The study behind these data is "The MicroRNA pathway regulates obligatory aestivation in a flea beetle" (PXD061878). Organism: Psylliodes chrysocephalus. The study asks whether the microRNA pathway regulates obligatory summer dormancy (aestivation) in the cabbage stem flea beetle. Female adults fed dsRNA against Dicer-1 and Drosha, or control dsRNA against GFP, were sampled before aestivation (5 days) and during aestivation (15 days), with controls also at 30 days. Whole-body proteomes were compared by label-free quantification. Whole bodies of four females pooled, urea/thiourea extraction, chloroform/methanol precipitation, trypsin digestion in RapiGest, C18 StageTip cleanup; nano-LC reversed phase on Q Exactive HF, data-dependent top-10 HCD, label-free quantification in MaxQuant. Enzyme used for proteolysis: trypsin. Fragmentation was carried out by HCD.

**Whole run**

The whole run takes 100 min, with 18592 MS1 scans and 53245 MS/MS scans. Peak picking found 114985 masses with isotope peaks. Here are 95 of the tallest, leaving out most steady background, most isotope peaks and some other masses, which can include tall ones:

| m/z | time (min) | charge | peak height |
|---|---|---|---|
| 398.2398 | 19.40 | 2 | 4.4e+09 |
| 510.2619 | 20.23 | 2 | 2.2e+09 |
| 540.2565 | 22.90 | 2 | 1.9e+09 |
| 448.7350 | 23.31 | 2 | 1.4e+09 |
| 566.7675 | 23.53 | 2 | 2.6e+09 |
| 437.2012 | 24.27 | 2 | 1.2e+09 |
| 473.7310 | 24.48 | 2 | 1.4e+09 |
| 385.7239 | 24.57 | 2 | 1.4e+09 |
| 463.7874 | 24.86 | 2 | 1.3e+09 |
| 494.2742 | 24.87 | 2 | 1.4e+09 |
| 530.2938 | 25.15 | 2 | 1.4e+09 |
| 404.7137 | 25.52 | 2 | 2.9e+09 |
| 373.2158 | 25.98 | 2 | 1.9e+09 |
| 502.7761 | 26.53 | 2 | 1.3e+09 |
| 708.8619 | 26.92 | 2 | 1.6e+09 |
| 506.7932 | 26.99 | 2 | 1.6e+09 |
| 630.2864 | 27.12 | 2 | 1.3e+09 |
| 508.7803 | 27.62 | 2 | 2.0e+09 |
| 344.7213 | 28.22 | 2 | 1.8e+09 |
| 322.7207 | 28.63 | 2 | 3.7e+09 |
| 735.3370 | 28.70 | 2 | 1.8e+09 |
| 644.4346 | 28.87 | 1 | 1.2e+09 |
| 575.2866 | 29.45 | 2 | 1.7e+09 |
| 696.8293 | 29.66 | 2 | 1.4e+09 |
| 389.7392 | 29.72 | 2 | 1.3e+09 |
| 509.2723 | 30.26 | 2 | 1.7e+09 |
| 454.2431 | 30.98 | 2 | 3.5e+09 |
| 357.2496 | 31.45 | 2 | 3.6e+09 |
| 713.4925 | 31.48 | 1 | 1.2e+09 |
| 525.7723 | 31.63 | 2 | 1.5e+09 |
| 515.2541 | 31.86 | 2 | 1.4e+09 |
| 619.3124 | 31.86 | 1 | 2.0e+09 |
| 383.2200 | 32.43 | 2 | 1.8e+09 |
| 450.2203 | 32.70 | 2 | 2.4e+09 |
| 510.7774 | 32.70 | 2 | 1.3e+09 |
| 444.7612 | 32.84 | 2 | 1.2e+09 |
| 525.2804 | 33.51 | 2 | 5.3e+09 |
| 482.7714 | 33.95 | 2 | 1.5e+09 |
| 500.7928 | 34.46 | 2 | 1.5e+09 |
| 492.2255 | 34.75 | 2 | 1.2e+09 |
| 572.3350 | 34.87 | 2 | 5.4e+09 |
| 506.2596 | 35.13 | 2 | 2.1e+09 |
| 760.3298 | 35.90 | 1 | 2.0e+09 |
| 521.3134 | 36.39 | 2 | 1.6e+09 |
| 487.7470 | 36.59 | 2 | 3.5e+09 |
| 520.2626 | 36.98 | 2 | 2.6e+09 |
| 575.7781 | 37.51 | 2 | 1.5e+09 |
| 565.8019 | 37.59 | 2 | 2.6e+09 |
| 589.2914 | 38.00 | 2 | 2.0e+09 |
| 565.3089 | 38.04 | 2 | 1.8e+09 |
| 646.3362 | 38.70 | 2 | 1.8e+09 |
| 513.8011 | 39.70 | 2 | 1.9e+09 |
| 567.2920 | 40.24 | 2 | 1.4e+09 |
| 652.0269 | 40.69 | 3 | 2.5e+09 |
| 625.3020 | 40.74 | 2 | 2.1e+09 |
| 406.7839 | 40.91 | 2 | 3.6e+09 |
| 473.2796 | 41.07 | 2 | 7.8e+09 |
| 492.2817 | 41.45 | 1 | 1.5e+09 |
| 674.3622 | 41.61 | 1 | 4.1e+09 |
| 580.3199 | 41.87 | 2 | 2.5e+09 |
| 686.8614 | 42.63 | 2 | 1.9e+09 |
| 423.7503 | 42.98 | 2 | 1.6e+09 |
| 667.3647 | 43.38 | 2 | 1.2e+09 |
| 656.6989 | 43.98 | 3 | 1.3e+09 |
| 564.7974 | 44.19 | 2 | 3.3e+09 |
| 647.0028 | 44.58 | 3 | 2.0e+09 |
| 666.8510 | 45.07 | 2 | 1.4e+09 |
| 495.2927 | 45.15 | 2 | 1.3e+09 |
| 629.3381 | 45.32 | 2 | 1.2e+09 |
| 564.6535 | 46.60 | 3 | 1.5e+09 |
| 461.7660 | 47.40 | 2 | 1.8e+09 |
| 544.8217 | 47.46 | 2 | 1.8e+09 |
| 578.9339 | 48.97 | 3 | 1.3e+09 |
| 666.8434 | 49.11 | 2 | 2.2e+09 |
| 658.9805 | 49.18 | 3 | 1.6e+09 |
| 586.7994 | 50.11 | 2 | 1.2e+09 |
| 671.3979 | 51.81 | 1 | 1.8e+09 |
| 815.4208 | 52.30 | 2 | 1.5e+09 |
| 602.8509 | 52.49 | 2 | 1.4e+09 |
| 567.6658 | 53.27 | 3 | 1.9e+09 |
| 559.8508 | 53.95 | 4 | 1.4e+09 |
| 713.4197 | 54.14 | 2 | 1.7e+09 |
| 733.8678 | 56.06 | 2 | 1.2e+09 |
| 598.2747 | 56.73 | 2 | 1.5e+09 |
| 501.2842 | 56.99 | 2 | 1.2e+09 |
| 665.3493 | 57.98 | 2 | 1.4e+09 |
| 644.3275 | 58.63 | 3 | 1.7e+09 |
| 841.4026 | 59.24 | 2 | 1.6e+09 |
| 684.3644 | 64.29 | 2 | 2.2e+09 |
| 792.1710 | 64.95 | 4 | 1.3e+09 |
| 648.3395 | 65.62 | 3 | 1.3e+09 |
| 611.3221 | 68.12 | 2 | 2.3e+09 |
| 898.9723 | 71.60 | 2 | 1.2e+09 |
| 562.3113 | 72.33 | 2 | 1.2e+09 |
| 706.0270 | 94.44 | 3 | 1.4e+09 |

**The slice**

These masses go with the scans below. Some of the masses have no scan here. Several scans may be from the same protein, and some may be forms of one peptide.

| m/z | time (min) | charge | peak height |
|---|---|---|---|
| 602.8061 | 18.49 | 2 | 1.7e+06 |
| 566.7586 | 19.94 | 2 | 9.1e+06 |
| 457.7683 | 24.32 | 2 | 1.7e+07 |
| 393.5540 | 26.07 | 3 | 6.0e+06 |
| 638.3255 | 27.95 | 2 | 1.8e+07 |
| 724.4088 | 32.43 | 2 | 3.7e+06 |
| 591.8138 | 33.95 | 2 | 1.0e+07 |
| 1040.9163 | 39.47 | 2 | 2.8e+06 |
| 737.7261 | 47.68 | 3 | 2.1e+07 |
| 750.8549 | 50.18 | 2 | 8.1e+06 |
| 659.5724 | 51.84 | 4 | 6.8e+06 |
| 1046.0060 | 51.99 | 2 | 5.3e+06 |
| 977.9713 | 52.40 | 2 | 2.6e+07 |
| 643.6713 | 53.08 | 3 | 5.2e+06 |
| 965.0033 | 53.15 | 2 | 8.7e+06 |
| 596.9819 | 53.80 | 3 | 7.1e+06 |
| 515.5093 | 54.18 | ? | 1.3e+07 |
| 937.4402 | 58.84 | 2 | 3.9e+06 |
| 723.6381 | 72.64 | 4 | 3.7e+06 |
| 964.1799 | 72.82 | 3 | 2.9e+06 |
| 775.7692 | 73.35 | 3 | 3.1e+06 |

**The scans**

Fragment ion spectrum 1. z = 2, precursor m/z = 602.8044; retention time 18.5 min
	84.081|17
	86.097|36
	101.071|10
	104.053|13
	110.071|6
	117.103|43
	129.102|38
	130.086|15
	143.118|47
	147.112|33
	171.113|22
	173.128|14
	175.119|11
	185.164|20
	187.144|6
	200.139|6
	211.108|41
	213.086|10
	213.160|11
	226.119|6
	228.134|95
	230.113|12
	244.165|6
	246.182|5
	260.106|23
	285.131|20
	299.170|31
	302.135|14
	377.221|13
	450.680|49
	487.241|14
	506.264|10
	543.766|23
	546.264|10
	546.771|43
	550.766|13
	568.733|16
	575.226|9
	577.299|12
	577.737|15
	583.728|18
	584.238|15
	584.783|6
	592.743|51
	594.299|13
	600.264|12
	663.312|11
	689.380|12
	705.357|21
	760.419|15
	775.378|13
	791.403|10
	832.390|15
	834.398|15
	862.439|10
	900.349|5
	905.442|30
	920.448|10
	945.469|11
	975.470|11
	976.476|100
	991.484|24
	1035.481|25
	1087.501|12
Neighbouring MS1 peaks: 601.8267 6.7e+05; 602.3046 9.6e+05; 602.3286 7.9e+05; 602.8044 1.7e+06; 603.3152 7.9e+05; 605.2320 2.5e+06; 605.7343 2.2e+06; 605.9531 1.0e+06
Interpreted peaks:
- 147.112: y1
- 246.182: y2
- 377.221: y3
- 506.264: y4
- 577.299: y5
- 705.357: y6
- 834.398: y7
- 905.442: y8
- 976.476: y9
- 228.134: b2
- 299.170: b3
- 129.102: y1-H2O
- 130.086: y1-NH3
- 1087.501: y10-NH3
- 543.766: y10-H2O(2+)
- 211.108: b2-NH3
- 200.139: a2
- 84.081: Imm-K-NH3
- 101.071: Imm-Q
- 104.053: Imm-M
Assignment: VQAAEQAEMVK picked at isotope +1 - very strong

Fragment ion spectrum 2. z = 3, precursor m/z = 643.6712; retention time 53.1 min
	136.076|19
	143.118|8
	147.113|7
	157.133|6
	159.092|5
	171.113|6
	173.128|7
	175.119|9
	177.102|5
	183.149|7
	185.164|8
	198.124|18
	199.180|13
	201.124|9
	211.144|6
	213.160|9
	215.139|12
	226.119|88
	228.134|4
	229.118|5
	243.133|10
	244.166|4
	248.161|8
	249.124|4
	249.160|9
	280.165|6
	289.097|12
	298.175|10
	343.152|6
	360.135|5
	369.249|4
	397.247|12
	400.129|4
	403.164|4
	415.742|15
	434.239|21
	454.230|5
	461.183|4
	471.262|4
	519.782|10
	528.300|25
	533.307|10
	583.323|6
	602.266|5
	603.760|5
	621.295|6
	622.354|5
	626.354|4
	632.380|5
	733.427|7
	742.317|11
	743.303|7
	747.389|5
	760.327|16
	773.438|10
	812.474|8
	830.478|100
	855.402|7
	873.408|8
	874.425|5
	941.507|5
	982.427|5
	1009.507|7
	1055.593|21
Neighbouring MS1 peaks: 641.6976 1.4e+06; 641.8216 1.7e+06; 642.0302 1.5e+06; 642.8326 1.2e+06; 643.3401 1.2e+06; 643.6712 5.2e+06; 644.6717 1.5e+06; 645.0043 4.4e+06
Interpreted peaks:
- 147.113: y1
- 248.161: y2
- 434.239: y3
- 533.307: y4
- 632.380: y5
- 733.427: y6
- 830.478: y7
- 415.742: y7(2+)
- 1055.593: y9
- 528.300: y9(2+)
- 243.133: b2
- 403.164: b3
- 602.266: b5
- 760.327: b7
- 873.408: b8
- 812.474: y7-H2O
- 941.507: y8-NH3
- 471.262: y8-NH3(2+)
- 519.782: y9-NH3(2+)
- 742.317: b7-H2O
- 743.303: b7-NH3
- 855.402: b8-H2O
- 215.139: a2
- 143.118: int GI-CO
- 171.113: int GI
- 173.128: int TV-CO
- 183.149: int IP-CO
- 198.124: int PQ-CO
- 201.124: int TV
- 211.144: int IP
- 226.119: int PQ
- 280.165: int PTV-H2O
- 289.097: int C(+57.02)Q
- 298.175: int PTV
- 360.135: int C(+57.02)QA
- 397.247: int PTVV
- 461.183: int C(+57.02)QAT
- 583.323: int PTVVW
- 622.354: int PQPTVV
- 159.092: Imm-W
Assignment: LEC(+57.02)QATGIPQPTVVWTK picked at isotope +1 - very strong

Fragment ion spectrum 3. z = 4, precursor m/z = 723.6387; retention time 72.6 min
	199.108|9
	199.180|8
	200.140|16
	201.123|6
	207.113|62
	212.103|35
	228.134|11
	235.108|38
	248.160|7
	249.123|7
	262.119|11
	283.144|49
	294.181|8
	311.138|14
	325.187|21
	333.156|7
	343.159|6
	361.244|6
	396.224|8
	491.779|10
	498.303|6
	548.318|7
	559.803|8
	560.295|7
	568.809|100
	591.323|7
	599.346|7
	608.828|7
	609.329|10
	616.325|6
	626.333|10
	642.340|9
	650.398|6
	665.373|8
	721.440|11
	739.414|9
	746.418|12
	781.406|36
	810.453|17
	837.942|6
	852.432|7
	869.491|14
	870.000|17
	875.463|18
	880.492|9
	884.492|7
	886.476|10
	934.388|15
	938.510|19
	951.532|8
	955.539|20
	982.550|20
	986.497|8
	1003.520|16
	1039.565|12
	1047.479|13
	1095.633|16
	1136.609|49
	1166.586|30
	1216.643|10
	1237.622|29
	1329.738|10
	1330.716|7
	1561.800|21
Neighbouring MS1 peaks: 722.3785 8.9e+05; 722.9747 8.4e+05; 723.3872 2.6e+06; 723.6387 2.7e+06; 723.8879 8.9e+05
Interpreted peaks:
- 248.160: y2
- 361.244: y3
- 498.303: y4
- 599.346: y5
- 746.418: y6
- 875.463: y7
- 1003.520: y8
- 1166.586: y9
- 1237.622: y10
- 1561.800: y13
- 781.406: y13(2+)
- 837.942: y14(2+)
- 235.108: b2
- 591.323: b5
- 884.492: b8
- 955.539: b9
- 1216.643: b11
- 608.828: b11(2+)
- 1329.738: b12
- 665.373: b12(2+)
- 986.497: y8-NH3
- 938.510: b9-NH3
- 207.113: a2
- 294.181: int PPV
- 325.187: int NLP
- 333.156: int AFN
- 396.224: int PNIA
- 626.333: int PPVAFN
- 609.329: b11(2+) 13C
Assignment: YALSRPPVAFNLPNIAYQEFTHLTK picked at isotope +1 - very strong

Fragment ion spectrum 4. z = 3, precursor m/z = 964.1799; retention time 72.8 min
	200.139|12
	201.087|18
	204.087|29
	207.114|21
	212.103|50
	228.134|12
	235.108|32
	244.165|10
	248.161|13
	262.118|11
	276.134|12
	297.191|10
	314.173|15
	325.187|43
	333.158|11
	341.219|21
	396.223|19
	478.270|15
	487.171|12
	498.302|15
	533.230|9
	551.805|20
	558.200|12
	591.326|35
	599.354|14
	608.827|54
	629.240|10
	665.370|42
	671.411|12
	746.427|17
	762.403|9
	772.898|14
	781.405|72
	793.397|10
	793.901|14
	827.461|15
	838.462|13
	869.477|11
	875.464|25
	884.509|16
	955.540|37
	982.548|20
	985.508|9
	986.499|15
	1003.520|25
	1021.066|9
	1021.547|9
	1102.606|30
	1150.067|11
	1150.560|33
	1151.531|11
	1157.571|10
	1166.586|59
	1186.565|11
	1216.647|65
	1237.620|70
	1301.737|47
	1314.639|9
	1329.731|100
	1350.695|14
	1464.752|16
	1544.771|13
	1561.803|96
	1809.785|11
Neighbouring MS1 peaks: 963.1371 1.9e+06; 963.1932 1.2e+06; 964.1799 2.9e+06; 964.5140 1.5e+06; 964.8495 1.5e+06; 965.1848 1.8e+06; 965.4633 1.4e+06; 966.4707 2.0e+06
Interpreted peaks:
- 248.161: y2
- 498.302: y4
- 599.354: y5
- 746.427: y6
- 875.464: y7
- 1003.520: y8
- 1166.586: y9
- 1237.620: y10
- 1350.695: y11
- 1464.752: y12
- 1561.803: y13
- 781.405: y13(2+)
- 235.108: b2
- 591.326: b5
- 955.540: b9
- 478.270: b9(2+)
- 1102.606: b10
- 551.805: b10(2+)
- 1216.647: b11
- 608.827: b11(2+)
- 1329.731: b12
- 665.370: b12(2+)
- 827.461: b15(2+)
- 985.508: y8-H2O
- 986.499: y8-NH3
- 1544.771: y13-NH3
- 772.898: y13-NH3(2+)
- 762.403: b14-NH3(2+)
- 207.114: a2
- 1301.737: a12
- 200.139: int NL-CO
- 212.103: int PN
- 228.134: int NL
- 262.118: int FN
- 325.187: int NLP
- 333.158: int AFN
- 396.223: int PNIA
Assignment: YALSRPPVAFNLPNIAYQEFTHLTK - very strong

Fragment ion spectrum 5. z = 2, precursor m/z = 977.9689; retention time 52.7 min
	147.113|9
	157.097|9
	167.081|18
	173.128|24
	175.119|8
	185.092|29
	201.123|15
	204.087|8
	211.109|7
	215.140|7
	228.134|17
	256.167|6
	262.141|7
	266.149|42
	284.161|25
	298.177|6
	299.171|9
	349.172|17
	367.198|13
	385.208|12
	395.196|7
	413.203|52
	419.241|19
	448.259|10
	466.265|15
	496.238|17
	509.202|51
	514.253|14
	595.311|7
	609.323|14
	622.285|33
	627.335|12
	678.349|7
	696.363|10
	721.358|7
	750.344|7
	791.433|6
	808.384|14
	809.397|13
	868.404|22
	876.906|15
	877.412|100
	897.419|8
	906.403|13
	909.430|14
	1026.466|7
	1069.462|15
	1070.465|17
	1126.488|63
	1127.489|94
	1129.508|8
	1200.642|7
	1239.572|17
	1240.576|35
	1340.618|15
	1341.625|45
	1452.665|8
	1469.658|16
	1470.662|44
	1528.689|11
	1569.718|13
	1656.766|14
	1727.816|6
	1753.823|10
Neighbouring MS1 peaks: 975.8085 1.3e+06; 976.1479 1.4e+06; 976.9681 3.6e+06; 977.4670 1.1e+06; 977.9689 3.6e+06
Interpreted peaks:
- 175.119: y1
- 419.241: y3
- 750.344: y6
- 897.419: y7
- 1026.466: y8
- 1240.576: y10
- 1528.689: y13
- 1656.766: y14
- 1727.816: y15
- 228.134: b2
- 299.171: b3
- 514.253: b5
- 211.109: b2-NH3
Assignment: VQAQSSNTLEFTDDPFR - strong
Probably mixed in: SLPSVETLGC(+57.02)TSVIC(+57.02)SDK, 2+, precursor 976.97. Ions: y1 147.113, b2 201.123, y2 262.141, b3 298.177, y3 349.172, b4 385.208, y4 509.202, y5 622.285, y6 721.358, y7 808.384, y9 1069.462, y10 1126.488, y11 1239.572, y12 1340.618, y13 1469.658

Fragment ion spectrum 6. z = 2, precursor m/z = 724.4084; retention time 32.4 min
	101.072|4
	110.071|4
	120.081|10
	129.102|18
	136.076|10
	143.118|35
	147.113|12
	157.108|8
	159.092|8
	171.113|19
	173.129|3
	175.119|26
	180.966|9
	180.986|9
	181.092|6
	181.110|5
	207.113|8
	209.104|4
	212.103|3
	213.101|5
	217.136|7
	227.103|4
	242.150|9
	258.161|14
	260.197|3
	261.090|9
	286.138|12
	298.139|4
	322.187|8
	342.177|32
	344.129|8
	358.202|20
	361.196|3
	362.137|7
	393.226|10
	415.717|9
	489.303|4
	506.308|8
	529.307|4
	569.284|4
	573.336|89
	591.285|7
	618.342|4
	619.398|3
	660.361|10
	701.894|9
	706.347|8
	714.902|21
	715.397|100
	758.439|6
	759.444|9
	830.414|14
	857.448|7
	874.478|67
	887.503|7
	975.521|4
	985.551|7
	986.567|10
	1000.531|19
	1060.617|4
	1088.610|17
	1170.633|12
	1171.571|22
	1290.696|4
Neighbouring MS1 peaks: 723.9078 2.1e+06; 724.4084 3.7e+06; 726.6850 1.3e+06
Interpreted peaks:
- 175.119: y1
- 573.336: y5
- 1290.696: y11
- 759.444: b6
- 874.478: b7
- 975.521: b8
- 1088.610: b9
- 157.108: y1-H2O
- 342.177: y3-NH3
- 857.448: b7-NH3
- 1060.617: a9
- 714.902: p-H2O(2+)
- 715.397: p-NH3(2+)
- 242.150: int QL
- 101.072: Imm-Q
- 136.076: Imm-Y
Assignment: RVQLYVDTLPSR picked at isotope +1 - very strong

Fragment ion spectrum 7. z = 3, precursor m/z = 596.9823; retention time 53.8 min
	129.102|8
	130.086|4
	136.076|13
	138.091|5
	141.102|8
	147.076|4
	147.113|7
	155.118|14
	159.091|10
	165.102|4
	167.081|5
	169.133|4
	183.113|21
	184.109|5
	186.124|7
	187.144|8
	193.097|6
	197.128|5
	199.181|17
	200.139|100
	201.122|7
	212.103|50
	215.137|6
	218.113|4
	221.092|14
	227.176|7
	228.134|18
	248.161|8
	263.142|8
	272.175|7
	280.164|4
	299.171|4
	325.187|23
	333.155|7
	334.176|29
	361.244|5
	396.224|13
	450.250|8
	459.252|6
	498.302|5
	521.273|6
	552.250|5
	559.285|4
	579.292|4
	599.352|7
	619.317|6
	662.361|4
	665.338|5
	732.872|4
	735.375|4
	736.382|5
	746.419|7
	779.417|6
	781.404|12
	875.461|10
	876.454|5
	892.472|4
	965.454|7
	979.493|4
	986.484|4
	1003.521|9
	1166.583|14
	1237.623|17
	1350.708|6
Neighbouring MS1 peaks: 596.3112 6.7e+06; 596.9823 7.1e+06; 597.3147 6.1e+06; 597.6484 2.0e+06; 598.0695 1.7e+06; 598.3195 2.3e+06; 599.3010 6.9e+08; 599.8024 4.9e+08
Against scan 4, the neutral mass is about 1101.59 Da lighter. Recurring here: scan 4's y5, y6, y7, y8, y9, y10, y11 and y13(2+). Moved by the same mass: that scan's b12 to 228.134 (b2 here).
Interpreted peaks:
- 147.113: y1
- 248.161: y2
- 361.244: y3
- 498.302: y4
- 599.352: y5
- 746.419: y6
- 875.461: y7
- 1003.521: y8
- 1166.583: y9
- 1237.623: y10
- 619.317: y10(2+)
- 1350.708: y11
- 732.872: y12(2+)
- 781.404: y13(2+)
- 521.273: y13(3+)
- 228.134: b2
- 325.187: b3
- 129.102: y1-H2O
- 130.086: y1-NH3
- 200.139: a2
- 184.109: int PN-CO
- 187.144: int LT-CO
- 197.128: int LT-H2O
- 212.103: int PN
- 215.137: int LT
- 299.171: int NIA
- 396.224: int PNIA
- 559.285: int PNIAY
- 136.076: Imm-Y
Assignment: NLPNIAYQEFTHLTK - very strong

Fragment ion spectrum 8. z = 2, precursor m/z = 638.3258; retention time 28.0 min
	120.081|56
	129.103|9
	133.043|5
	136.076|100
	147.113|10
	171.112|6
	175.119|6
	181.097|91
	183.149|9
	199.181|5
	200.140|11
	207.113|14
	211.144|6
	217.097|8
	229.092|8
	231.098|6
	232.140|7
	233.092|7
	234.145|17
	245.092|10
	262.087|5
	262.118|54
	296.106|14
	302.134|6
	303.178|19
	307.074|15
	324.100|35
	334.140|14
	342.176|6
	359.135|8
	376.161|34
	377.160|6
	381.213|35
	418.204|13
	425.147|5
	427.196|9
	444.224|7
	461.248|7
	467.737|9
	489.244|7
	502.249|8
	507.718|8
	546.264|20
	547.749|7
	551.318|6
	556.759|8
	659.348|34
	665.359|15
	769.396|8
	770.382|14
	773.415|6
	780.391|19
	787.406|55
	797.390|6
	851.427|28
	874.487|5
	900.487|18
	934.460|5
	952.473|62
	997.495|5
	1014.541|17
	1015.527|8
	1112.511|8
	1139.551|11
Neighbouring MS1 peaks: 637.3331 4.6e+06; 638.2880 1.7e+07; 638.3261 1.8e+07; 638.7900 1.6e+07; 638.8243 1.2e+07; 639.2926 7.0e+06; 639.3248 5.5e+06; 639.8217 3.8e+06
Interpreted peaks:
- 175.119: y1
- 232.140: y2
- 303.178: y3
- 418.204: y4
- 546.264: y5
- 659.348: y6
- 787.406: y7
- 900.487: y8
- 1014.541: y9
- 262.118: b2
- 376.161: b3
- 489.244: b4
- 769.396: y7-H2O
- 770.382: y7-NH3
- 245.092: b2-NH3
- 359.135: b3-NH3
- 461.248: a4
- 342.176: int NNI
- 120.081: Imm-F
Assignment: FNNIQLQDAGR - very strong
Probably mixed in: YC(+57.02)TADNGIFSK, 2+, precursor 638.29. Ions: y1 147.113, y2 234.145, b2 324.100, y3 381.213, b3 425.147, y5 551.318, y6 665.359, y7 780.391, y8 851.427, y9 952.473, y10 1112.511

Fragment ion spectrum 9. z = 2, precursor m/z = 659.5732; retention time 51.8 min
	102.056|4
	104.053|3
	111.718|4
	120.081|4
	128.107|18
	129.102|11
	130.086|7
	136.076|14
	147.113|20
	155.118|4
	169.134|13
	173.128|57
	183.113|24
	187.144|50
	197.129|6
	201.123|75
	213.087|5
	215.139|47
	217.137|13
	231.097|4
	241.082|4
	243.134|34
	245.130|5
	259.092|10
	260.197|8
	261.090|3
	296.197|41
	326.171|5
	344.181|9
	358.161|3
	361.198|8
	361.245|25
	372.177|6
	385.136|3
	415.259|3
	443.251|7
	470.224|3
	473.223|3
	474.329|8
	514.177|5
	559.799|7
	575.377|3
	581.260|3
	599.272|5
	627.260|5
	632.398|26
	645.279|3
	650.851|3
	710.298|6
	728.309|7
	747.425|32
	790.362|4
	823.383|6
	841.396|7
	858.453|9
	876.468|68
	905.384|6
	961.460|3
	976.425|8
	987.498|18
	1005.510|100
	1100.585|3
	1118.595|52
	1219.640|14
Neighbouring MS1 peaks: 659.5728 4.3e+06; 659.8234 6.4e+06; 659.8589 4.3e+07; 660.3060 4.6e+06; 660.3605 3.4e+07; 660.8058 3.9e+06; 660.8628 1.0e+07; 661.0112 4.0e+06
Interpreted peaks: none
Assignment: unassigned
Several fragments fit a peptide of similar m/z: VTIEEDGTITIK, 2+, precursor 659.86. Ions: y1 147.113, b2 201.123, y2 260.197, y3 361.245, b4 443.251, y4 474.329, y5 575.377, y6 632.398, y7 747.425, y8 876.468, y9 1005.510, y10 1118.595, y11 1219.640

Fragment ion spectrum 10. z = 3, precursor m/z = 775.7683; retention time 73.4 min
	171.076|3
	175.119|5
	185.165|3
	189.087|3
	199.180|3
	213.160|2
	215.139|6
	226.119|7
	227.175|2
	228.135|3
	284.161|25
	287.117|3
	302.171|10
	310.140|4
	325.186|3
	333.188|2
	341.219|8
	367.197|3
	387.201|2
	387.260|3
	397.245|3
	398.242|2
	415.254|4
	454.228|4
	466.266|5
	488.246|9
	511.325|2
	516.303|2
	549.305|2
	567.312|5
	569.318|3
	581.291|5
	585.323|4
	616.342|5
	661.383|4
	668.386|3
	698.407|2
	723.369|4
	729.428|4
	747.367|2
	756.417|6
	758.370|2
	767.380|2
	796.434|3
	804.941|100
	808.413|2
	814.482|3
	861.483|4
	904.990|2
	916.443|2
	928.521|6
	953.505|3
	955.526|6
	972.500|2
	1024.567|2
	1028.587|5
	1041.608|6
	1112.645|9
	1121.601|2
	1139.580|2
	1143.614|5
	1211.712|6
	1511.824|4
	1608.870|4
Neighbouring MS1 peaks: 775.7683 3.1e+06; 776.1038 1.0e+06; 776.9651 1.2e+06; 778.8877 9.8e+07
Interpreted peaks:
- 175.119: y1
- 488.246: y4
- 616.342: y5
- 729.428: y6
- 1028.587: y8
- 1143.614: y9
- 1511.824: y13
- 756.417: y13(2+)
- 1608.870: y14
- 804.941: y14(2+)
- 861.483: y15(2+)
- 955.526: y17(2+)
- 189.087: b2
- 302.171: b3
- 415.254: b4
- 516.303: b5
- 796.434: y14-NH3(2+)
- 171.076: b2-H2O
- 284.161: b3-H2O
- 397.245: b4-H2O
- 585.323: b6-H2O
- 698.407: b7-H2O
- 387.260: a4
- 199.180: int LI-CO
- 215.139: int TL
- 227.175: int LI
- 367.197: int PPTA
- 466.266: int PPTAV
- 581.291: int PPTAVD
Assignment: STLITSLPPTAVDWIIKPSER picked at isotope +1 - very strong

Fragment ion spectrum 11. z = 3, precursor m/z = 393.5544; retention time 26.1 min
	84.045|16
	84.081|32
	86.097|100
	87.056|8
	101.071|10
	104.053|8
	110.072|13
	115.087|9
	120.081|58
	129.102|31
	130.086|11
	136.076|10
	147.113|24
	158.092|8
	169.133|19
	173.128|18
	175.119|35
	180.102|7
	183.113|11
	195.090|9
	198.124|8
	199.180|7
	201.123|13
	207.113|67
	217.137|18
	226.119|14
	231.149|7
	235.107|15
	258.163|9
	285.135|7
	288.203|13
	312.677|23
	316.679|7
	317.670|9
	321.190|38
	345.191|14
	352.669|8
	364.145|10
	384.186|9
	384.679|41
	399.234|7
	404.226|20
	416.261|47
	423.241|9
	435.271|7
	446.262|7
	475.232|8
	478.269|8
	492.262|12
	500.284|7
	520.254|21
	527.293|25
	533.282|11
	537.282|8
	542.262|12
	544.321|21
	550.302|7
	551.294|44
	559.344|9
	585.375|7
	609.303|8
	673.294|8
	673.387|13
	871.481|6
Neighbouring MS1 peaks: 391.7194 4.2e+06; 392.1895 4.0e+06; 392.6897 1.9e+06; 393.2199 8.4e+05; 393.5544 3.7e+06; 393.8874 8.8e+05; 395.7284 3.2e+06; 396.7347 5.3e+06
Interpreted peaks:
- 175.119: y1
- 435.271: y3
- 550.302: y4
- 871.481: y7
- 533.282: y9(2+)
- 158.092: y1-NH3
- 86.097: Imm-L/I
- 110.072: Imm-H
- 120.081: Imm-F
Assignment: IGHAHLDLFR - very strong

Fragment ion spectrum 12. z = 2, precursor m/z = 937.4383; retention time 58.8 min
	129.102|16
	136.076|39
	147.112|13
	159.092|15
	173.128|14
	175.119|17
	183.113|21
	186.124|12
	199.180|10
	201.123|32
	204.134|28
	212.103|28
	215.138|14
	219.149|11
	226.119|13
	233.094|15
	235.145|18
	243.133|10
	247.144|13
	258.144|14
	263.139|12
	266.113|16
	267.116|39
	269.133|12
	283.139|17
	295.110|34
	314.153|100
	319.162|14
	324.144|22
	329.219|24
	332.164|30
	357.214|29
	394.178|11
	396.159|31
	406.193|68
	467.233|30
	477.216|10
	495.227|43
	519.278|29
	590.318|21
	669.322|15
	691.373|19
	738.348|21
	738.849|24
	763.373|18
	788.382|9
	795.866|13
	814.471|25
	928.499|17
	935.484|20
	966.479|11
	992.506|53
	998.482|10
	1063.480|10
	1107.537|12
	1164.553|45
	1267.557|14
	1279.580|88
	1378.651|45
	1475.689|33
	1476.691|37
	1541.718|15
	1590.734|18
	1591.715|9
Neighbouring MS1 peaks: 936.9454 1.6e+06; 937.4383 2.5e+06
Interpreted peaks:
- 147.112: y1
- 204.134: y2
- 319.162: y3
- 406.193: y4
- 519.278: y5
- 590.318: y6
- 935.484: y9
- 992.506: y10
- 1107.537: y11
- 1164.553: y12
- 1279.580: y13
- 1378.651: y14
- 1541.718: y15
- 201.123: b2
- 332.164: b3
- 495.227: b4
- 129.102: y1-H2O
- 186.124: y2-H2O
- 183.113: b2-H2O
- 314.153: b3-H2O
- 477.216: b4-H2O
- 173.128: a2
- 467.233: a4
- 233.094: int TM
- 235.145: int YV-CO
- 263.139: int YV
- 267.116: int MY-CO
- 295.110: int MY
- 394.178: int MYV
- 396.159: int TMY
- 136.076: Imm-Y
Assignment: VTMYVDGDGPFTAISDGK picked at isotope +1 - very strong

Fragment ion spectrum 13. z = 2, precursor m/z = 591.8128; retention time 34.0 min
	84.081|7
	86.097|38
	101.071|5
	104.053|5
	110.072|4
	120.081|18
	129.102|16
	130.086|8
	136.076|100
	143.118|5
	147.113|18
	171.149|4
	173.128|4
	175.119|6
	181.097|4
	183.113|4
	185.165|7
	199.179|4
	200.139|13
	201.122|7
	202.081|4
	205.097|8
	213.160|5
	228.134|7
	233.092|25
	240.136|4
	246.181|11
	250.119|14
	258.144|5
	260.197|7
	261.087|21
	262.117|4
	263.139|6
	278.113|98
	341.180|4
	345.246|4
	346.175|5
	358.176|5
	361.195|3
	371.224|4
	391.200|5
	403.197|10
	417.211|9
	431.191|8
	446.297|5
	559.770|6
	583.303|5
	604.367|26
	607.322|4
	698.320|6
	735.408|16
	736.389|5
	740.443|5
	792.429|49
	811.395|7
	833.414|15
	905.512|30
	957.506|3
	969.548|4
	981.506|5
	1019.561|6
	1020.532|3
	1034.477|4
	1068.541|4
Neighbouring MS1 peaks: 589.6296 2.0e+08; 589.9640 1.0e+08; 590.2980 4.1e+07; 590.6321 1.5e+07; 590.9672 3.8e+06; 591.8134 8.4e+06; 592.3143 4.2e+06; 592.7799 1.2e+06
Interpreted peaks:
- 147.113: y1
- 246.181: y2
- 345.246: y3
- 446.297: y4
- 604.367: y6
- 735.408: y7
- 792.429: y8
- 905.512: y9
- 1019.561: y10
- 278.113: b2
- 391.200: b3
- 129.102: y1-H2O
- 130.086: y1-NH3
- 261.087: b2-NH3
- 431.191: b4-NH3
- 250.119: a2
- 583.303: p-NH3(2+)
- 173.128: int TV-CO
- 183.113: int TV-H2O
- 200.139: int NL-CO
- 201.122: int TV
- 228.134: int NL
- 84.081: Imm-K-NH3
- 86.097: Imm-L/I
- 104.053: Imm-M
- 136.076: Imm-Y
Assignment: YNLGMGTTVVK - very strong

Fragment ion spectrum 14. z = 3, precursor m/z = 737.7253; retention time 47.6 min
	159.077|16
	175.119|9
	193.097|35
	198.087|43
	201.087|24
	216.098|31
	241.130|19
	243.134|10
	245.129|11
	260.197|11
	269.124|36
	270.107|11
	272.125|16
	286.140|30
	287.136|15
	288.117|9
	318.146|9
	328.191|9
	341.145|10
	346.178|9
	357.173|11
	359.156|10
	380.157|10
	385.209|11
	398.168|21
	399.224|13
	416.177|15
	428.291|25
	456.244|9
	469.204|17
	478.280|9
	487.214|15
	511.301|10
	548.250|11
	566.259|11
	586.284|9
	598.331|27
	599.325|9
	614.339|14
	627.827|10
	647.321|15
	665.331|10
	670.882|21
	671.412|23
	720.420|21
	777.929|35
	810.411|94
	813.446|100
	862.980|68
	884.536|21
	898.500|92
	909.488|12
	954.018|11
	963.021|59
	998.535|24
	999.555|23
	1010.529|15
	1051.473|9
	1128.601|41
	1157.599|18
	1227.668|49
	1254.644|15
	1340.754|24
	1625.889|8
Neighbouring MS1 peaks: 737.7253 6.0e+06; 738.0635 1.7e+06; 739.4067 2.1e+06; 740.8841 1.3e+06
Interpreted peaks:
- 260.197: y2
- 428.291: y4
- 884.536: y8
- 999.555: y9
- 1128.601: y10
- 1227.668: y11
- 614.339: y11(2+)
- 1340.754: y12
- 670.882: y12(2+)
- 720.420: y13(2+)
- 777.929: y14(2+)
- 1625.889: y15
- 813.446: y15(2+)
- 862.980: y16(2+)
- 898.500: y17(2+)
- 963.021: y18(2+)
- 998.535: y19(2+)
- 216.098: b3
- 287.136: b4
- 416.177: b5
- 487.214: b6
- 586.284: b7
- 954.018: y18-H2O(2+)
- 198.087: b3-H2O
- 269.124: b4-H2O
- 398.168: b5-H2O
- 469.204: b6-H2O
- 159.077: int SA
- 201.087: int AE
- 270.107: int SAE-H2O
- 272.125: int AEA
- 286.140: int VAD
- 288.117: int SAE
- 359.156: int SAEA
- 385.209: int VADV
- 399.224: int ADVI
Assignment: AGSAEAVADVIVEDNVSRPAIK - very strong

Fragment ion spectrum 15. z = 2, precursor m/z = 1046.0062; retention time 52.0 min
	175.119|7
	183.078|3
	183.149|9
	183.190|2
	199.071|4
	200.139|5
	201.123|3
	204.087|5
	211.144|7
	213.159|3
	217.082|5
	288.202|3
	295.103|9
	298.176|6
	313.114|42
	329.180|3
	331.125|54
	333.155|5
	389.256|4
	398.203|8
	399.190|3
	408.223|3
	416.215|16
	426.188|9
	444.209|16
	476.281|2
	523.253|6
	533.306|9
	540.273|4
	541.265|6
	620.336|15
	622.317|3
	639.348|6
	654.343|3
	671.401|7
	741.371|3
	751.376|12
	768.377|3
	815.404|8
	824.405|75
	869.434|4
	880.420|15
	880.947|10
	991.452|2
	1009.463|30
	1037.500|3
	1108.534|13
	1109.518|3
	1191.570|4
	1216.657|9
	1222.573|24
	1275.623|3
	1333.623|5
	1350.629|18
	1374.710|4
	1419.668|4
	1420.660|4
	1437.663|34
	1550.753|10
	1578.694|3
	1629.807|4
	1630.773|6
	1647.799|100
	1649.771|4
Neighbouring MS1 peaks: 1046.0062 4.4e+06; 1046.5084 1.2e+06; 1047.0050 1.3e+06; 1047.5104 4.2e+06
Interpreted peaks:
- 175.119: y1
- 288.202: y2
- 476.281: y4
- 533.306: y5
- 620.336: y6
- 751.376: y7
- 880.420: y8
- 1009.463: y9
- 1108.534: y10
- 1222.573: y11
- 1350.629: y12
- 1437.663: y13
- 1550.753: y14
- 1647.799: y15
- 824.405: y15(2+)
- 880.947: y16(2+)
- 217.082: b2
- 331.125: b3
- 444.209: b4
- 541.265: b5
- 654.343: b6
- 741.371: b7
- 869.434: b8
- 991.452: y9-H2O
- 1630.773: y15-NH3
- 815.404: y15-H2O(2+)
- 199.071: b2-H2O
- 313.114: b3-H2O
- 523.253: b5-H2O
- 416.215: a4
- 1037.500: p-NH3(2+)
- 183.149: int LP-CO
- 201.123: int LS
- 211.144: int LP
- 298.176: int PLS
- 329.180: int LSQ
- 540.273: int PLSQN
- 639.348: int PLSQNV
Assignment: ESNLPLSQNVEEMSGSTLR - very strong

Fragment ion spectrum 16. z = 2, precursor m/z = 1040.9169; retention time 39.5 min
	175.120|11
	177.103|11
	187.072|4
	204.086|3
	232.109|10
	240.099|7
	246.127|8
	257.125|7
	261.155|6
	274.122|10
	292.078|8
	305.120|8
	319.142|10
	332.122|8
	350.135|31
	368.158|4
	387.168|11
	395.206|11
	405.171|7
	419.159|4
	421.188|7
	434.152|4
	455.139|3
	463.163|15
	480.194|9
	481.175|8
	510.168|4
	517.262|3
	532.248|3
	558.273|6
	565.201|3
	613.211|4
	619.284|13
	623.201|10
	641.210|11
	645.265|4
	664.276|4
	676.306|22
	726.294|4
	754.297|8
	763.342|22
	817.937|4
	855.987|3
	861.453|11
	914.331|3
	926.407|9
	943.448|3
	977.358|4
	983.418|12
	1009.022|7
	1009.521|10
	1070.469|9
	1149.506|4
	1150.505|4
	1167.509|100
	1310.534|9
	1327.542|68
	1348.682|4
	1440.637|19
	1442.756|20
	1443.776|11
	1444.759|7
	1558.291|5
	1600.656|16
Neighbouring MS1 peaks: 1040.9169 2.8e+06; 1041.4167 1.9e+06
Interpreted peaks:
- 261.155: y2
- 421.188: y3
- 619.284: y5
- 676.306: y6
- 763.342: y7
- 926.407: y8
- 983.418: y9
- 1070.469: y10
- 1167.509: y11
- 1327.542: y12
- 664.276: y12(2+)
- 1440.637: y13
- 1600.656: y14
- 187.072: b2
- 350.135: b3
- 481.175: b4
- 641.210: b5
- 754.297: b6
- 914.331: b7
- 1149.506: y11-H2O
- 1150.505: y11-NH3
- 1310.534: y12-NH3
- 332.122: b3-H2O
- 463.163: b4-H2O
- 623.201: b5-H2O
- 613.211: a5
- 726.294: a6
- 246.127: int C(+57.02)I-CO
- 274.122: int C(+57.02)I
- 292.078: int MC(+57.02)
- 434.152: int C(+57.02)IC(+57.02)
- 455.139: int YMC(+57.02)
Assignment: EGYMC(+57.02)IC(+57.02)PSGYSGPTC(+57.02)NK - very strong

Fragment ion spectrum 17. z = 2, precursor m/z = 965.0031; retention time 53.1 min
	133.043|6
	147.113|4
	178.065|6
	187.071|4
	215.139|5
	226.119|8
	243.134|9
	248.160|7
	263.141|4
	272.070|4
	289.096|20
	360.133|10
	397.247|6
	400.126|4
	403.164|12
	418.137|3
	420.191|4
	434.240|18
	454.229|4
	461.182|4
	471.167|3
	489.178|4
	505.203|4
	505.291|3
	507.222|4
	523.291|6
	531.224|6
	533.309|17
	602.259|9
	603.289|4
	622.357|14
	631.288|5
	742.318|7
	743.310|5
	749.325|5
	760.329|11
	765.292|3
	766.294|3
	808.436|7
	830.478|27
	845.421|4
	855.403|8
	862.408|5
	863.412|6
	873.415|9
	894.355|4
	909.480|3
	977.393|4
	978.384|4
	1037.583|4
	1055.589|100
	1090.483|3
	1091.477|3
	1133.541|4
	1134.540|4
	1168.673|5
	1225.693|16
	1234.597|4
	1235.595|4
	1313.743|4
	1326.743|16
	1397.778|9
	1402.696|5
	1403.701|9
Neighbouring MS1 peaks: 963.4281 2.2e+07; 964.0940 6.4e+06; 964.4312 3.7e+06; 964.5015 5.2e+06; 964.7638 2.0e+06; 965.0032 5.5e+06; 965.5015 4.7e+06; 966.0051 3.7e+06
Interpreted peaks:
- 147.113: y1
- 248.160: y2
- 434.240: y3
- 533.309: y4
- 830.478: y7
- 1055.589: y9
- 1168.673: y10
- 1225.693: y11
- 1326.743: y12
- 1397.778: y13
- 243.134: b2
- 403.164: b3
- 531.224: b4
- 602.259: b5
- 760.329: b7
- 873.415: b8
- 1037.583: y9-H2O
- 742.318: b7-H2O
- 743.310: b7-NH3
- 855.403: b8-H2O
- 215.139: a2
- 845.421: a8
- 226.119: int PQ
- 289.096: int C(+57.02)Q
- 360.133: int C(+57.02)QA
- 397.247: int PTVV
- 400.126: int EC(+57.02)Q-H2O
- 418.137: int EC(+57.02)Q
- 461.182: int C(+57.02)QAT
- 489.178: int EC(+57.02)QA
- 523.291: int PQPTV
- 622.357: int PQPTVV
- 133.043: Imm-C(cam)
Assignment: LEC(+57.02)QATGIPQPTVVWTK picked at isotope +1 - very strong

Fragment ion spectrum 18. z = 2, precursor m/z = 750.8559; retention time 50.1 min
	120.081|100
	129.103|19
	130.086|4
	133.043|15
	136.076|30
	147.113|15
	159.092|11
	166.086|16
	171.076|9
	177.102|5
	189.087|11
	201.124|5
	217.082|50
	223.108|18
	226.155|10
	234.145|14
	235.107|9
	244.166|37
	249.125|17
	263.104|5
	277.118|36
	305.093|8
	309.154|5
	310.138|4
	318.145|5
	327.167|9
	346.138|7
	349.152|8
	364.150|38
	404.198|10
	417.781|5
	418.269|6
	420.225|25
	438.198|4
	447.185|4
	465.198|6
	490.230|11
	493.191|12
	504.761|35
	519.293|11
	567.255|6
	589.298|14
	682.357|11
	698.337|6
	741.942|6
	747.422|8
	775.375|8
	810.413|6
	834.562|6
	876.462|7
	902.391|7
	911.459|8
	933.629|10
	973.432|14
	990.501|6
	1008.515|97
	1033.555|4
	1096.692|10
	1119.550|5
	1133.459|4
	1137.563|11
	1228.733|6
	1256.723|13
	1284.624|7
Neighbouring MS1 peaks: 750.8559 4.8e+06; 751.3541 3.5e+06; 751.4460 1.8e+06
Interpreted peaks:
- 147.113: y1
- 234.145: y2
- 420.225: y3
- 519.293: y4
- 682.357: y5
- 810.413: y6
- 911.459: y7
- 1008.515: y8
- 504.761: y8(2+)
- 1137.563: y9
- 1284.624: y10
- 217.082: b2
- 364.150: b3
- 493.191: b4
- 129.103: y1-H2O
- 130.086: y1-NH3
- 990.501: y8-H2O
- 1119.550: y9-H2O
- 346.138: b3-H2O
- 189.087: a2
- 465.198: a4
- 235.107: int DF-CO
- 249.125: int FE-CO
- 263.104: int DF
- 277.118: int FE
- 309.154: int PTQ-H2O
- 327.167: int PTQ
- 490.230: int PTQY
- 589.298: int PTQYV
- 775.375: int PTQYVW
- 120.081: Imm-F
- 136.076: Imm-Y
- 159.092: Imm-W
Assignment: TDFEPTQYVWSK - very strong

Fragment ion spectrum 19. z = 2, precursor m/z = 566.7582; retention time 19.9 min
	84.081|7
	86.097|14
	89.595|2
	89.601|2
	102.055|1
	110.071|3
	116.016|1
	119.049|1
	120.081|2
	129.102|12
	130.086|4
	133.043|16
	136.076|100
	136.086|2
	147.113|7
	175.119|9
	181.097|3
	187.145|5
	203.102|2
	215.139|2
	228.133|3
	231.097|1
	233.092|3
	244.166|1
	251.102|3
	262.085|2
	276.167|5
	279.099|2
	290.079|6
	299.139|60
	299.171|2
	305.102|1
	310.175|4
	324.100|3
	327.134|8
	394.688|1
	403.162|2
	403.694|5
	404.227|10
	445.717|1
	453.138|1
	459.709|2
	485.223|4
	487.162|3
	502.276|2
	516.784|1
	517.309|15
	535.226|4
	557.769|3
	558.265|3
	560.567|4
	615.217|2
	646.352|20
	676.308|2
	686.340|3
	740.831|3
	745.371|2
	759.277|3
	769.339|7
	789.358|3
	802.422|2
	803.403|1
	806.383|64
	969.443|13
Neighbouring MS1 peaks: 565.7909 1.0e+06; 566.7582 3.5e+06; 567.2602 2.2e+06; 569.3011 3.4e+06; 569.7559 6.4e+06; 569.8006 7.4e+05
Interpreted peaks:
- 175.119: y1
- 276.167: y2
- 404.227: y3
- 517.309: y4
- 646.352: y5
- 806.383: y6
- 403.694: y6(2+)
- 969.443: y7
- 485.223: y7(2+)
- 327.134: b2
- 487.162: b3
- 789.358: y6-NH3
- 394.688: y6-H2O(2+)
- 299.139: a2
- 262.085: int C(+57.02)E-CO
- 290.079: int C(+57.02)E
- 324.100: int YC(+57.02)
- 403.162: int C(+57.02)EI
- 86.097: Imm-L/I
- 102.055: Imm-E
- 133.043: Imm-C(cam)
- 136.076: Imm-Y
Assignment: YYC(+57.02)EIQTR - very strong

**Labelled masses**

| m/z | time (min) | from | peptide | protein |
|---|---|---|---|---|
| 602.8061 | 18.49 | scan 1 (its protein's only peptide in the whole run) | VQAAEQAEMVK picked at isotope +1 | Epidermal growth factor receptor substrate 15-like 1 (A0A9P0GAJ0) (rests on one peptide) |
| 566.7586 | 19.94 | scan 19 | YYC(+57.02)EIQTR | Basement membrane-specific heparan sulfate proteoglycan core protein (A0A9P0D2X8) |
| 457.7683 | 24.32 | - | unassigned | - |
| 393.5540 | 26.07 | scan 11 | IGHAHLDLFR | Basement membrane-specific heparan sulfate proteoglycan core protein (A0A9P0D2X8) |
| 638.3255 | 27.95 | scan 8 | FNNIQLQDAGR | Basement membrane-specific heparan sulfate proteoglycan core protein (A0A9P0D2X8) |
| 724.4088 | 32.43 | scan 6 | RVQLYVDTLPSR picked at isotope +1 | Basement membrane-specific heparan sulfate proteoglycan core protein (A0A9P0D2X8) |
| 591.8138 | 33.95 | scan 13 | YNLGMGTTVVK | Basement membrane-specific heparan sulfate proteoglycan core protein (A0A9P0D2X8) |
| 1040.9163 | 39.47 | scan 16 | EGYMC(+57.02)IC(+57.02)PSGYSGPTC(+57.02)NK | Basement membrane-specific heparan sulfate proteoglycan core protein (A0A9P0D2X8) |
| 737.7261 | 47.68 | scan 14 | AGSAEAVADVIVEDNVSRPAIK | Basement membrane-specific heparan sulfate proteoglycan core protein (A0A9P0D2X8) |
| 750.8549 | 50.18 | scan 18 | TDFEPTQYVWSK | Basement membrane-specific heparan sulfate proteoglycan core protein (A0A9P0D2X8) |
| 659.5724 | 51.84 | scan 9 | unassigned | - |
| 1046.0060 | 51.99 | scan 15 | ESNLPLSQNVEEMSGSTLR | Basement membrane-specific heparan sulfate proteoglycan core protein (A0A9P0D2X8) |
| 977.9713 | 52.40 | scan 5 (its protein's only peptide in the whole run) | VQAQSSNTLEFTDDPFR | Epidermal growth factor receptor substrate 15-like 1 (A0A9P0GAJ0) (rests on one peptide) |
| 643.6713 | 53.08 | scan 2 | LEC(+57.02)QATGIPQPTVVWTK picked at isotope +1 | Basement membrane-specific heparan sulfate proteoglycan core protein (A0A9P0D2X8) |
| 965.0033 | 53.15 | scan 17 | LEC(+57.02)QATGIPQPTVVWTK picked at isotope +1 | Basement membrane-specific heparan sulfate proteoglycan core protein (A0A9P0D2X8) |
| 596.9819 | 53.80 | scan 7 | NLPNIAYQEFTHLTK | Basement membrane-specific heparan sulfate proteoglycan core protein (A0A9P0D2X8) |
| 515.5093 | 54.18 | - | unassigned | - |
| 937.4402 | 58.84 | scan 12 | VTMYVDGDGPFTAISDGK picked at isotope +1 | Basement membrane-specific heparan sulfate proteoglycan core protein (A0A9P0D2X8) |
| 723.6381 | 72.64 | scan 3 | YALSRPPVAFNLPNIAYQEFTHLTK picked at isotope +1 | Basement membrane-specific heparan sulfate proteoglycan core protein (A0A9P0D2X8) |
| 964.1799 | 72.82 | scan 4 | YALSRPPVAFNLPNIAYQEFTHLTK | Basement membrane-specific heparan sulfate proteoglycan core protein (A0A9P0D2X8) |
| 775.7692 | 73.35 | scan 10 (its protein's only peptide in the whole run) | STLITSLPPTAVDWIIKPSER picked at isotope +1 | Epidermal growth factor receptor substrate 15-like 1 (A0A9P0GAJ0) (rests on one peptide) |

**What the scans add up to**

- Scans 1, 5 and 10: 3 peptides of Epidermal growth factor receptor substrate 15-like 1 (PSYICH_LOCUS3983, A0A9P0GAJ0). These scans cover residues 176-196, 536-546 and 869-885 of its 998 residues.
- Scans 2, 3, 4, 6, 7, 8, 11, 12, 13, 14, 15, 16, 17, 18 and 19: 13 peptides of Basement membrane-specific heparan sulfate proteoglycan core protein (PSYICH_LOCUS13547, A0A9P0D2X8). These scans cover residues 2871-2889, 2945-2961, 2968-2992, 3012-3023, 3207-3217, 3226-3247, 3309-3316, 3453-3464, 3582-3592, 3614-3631, 3674-3683 and 3715-3732 of its 4245 residues.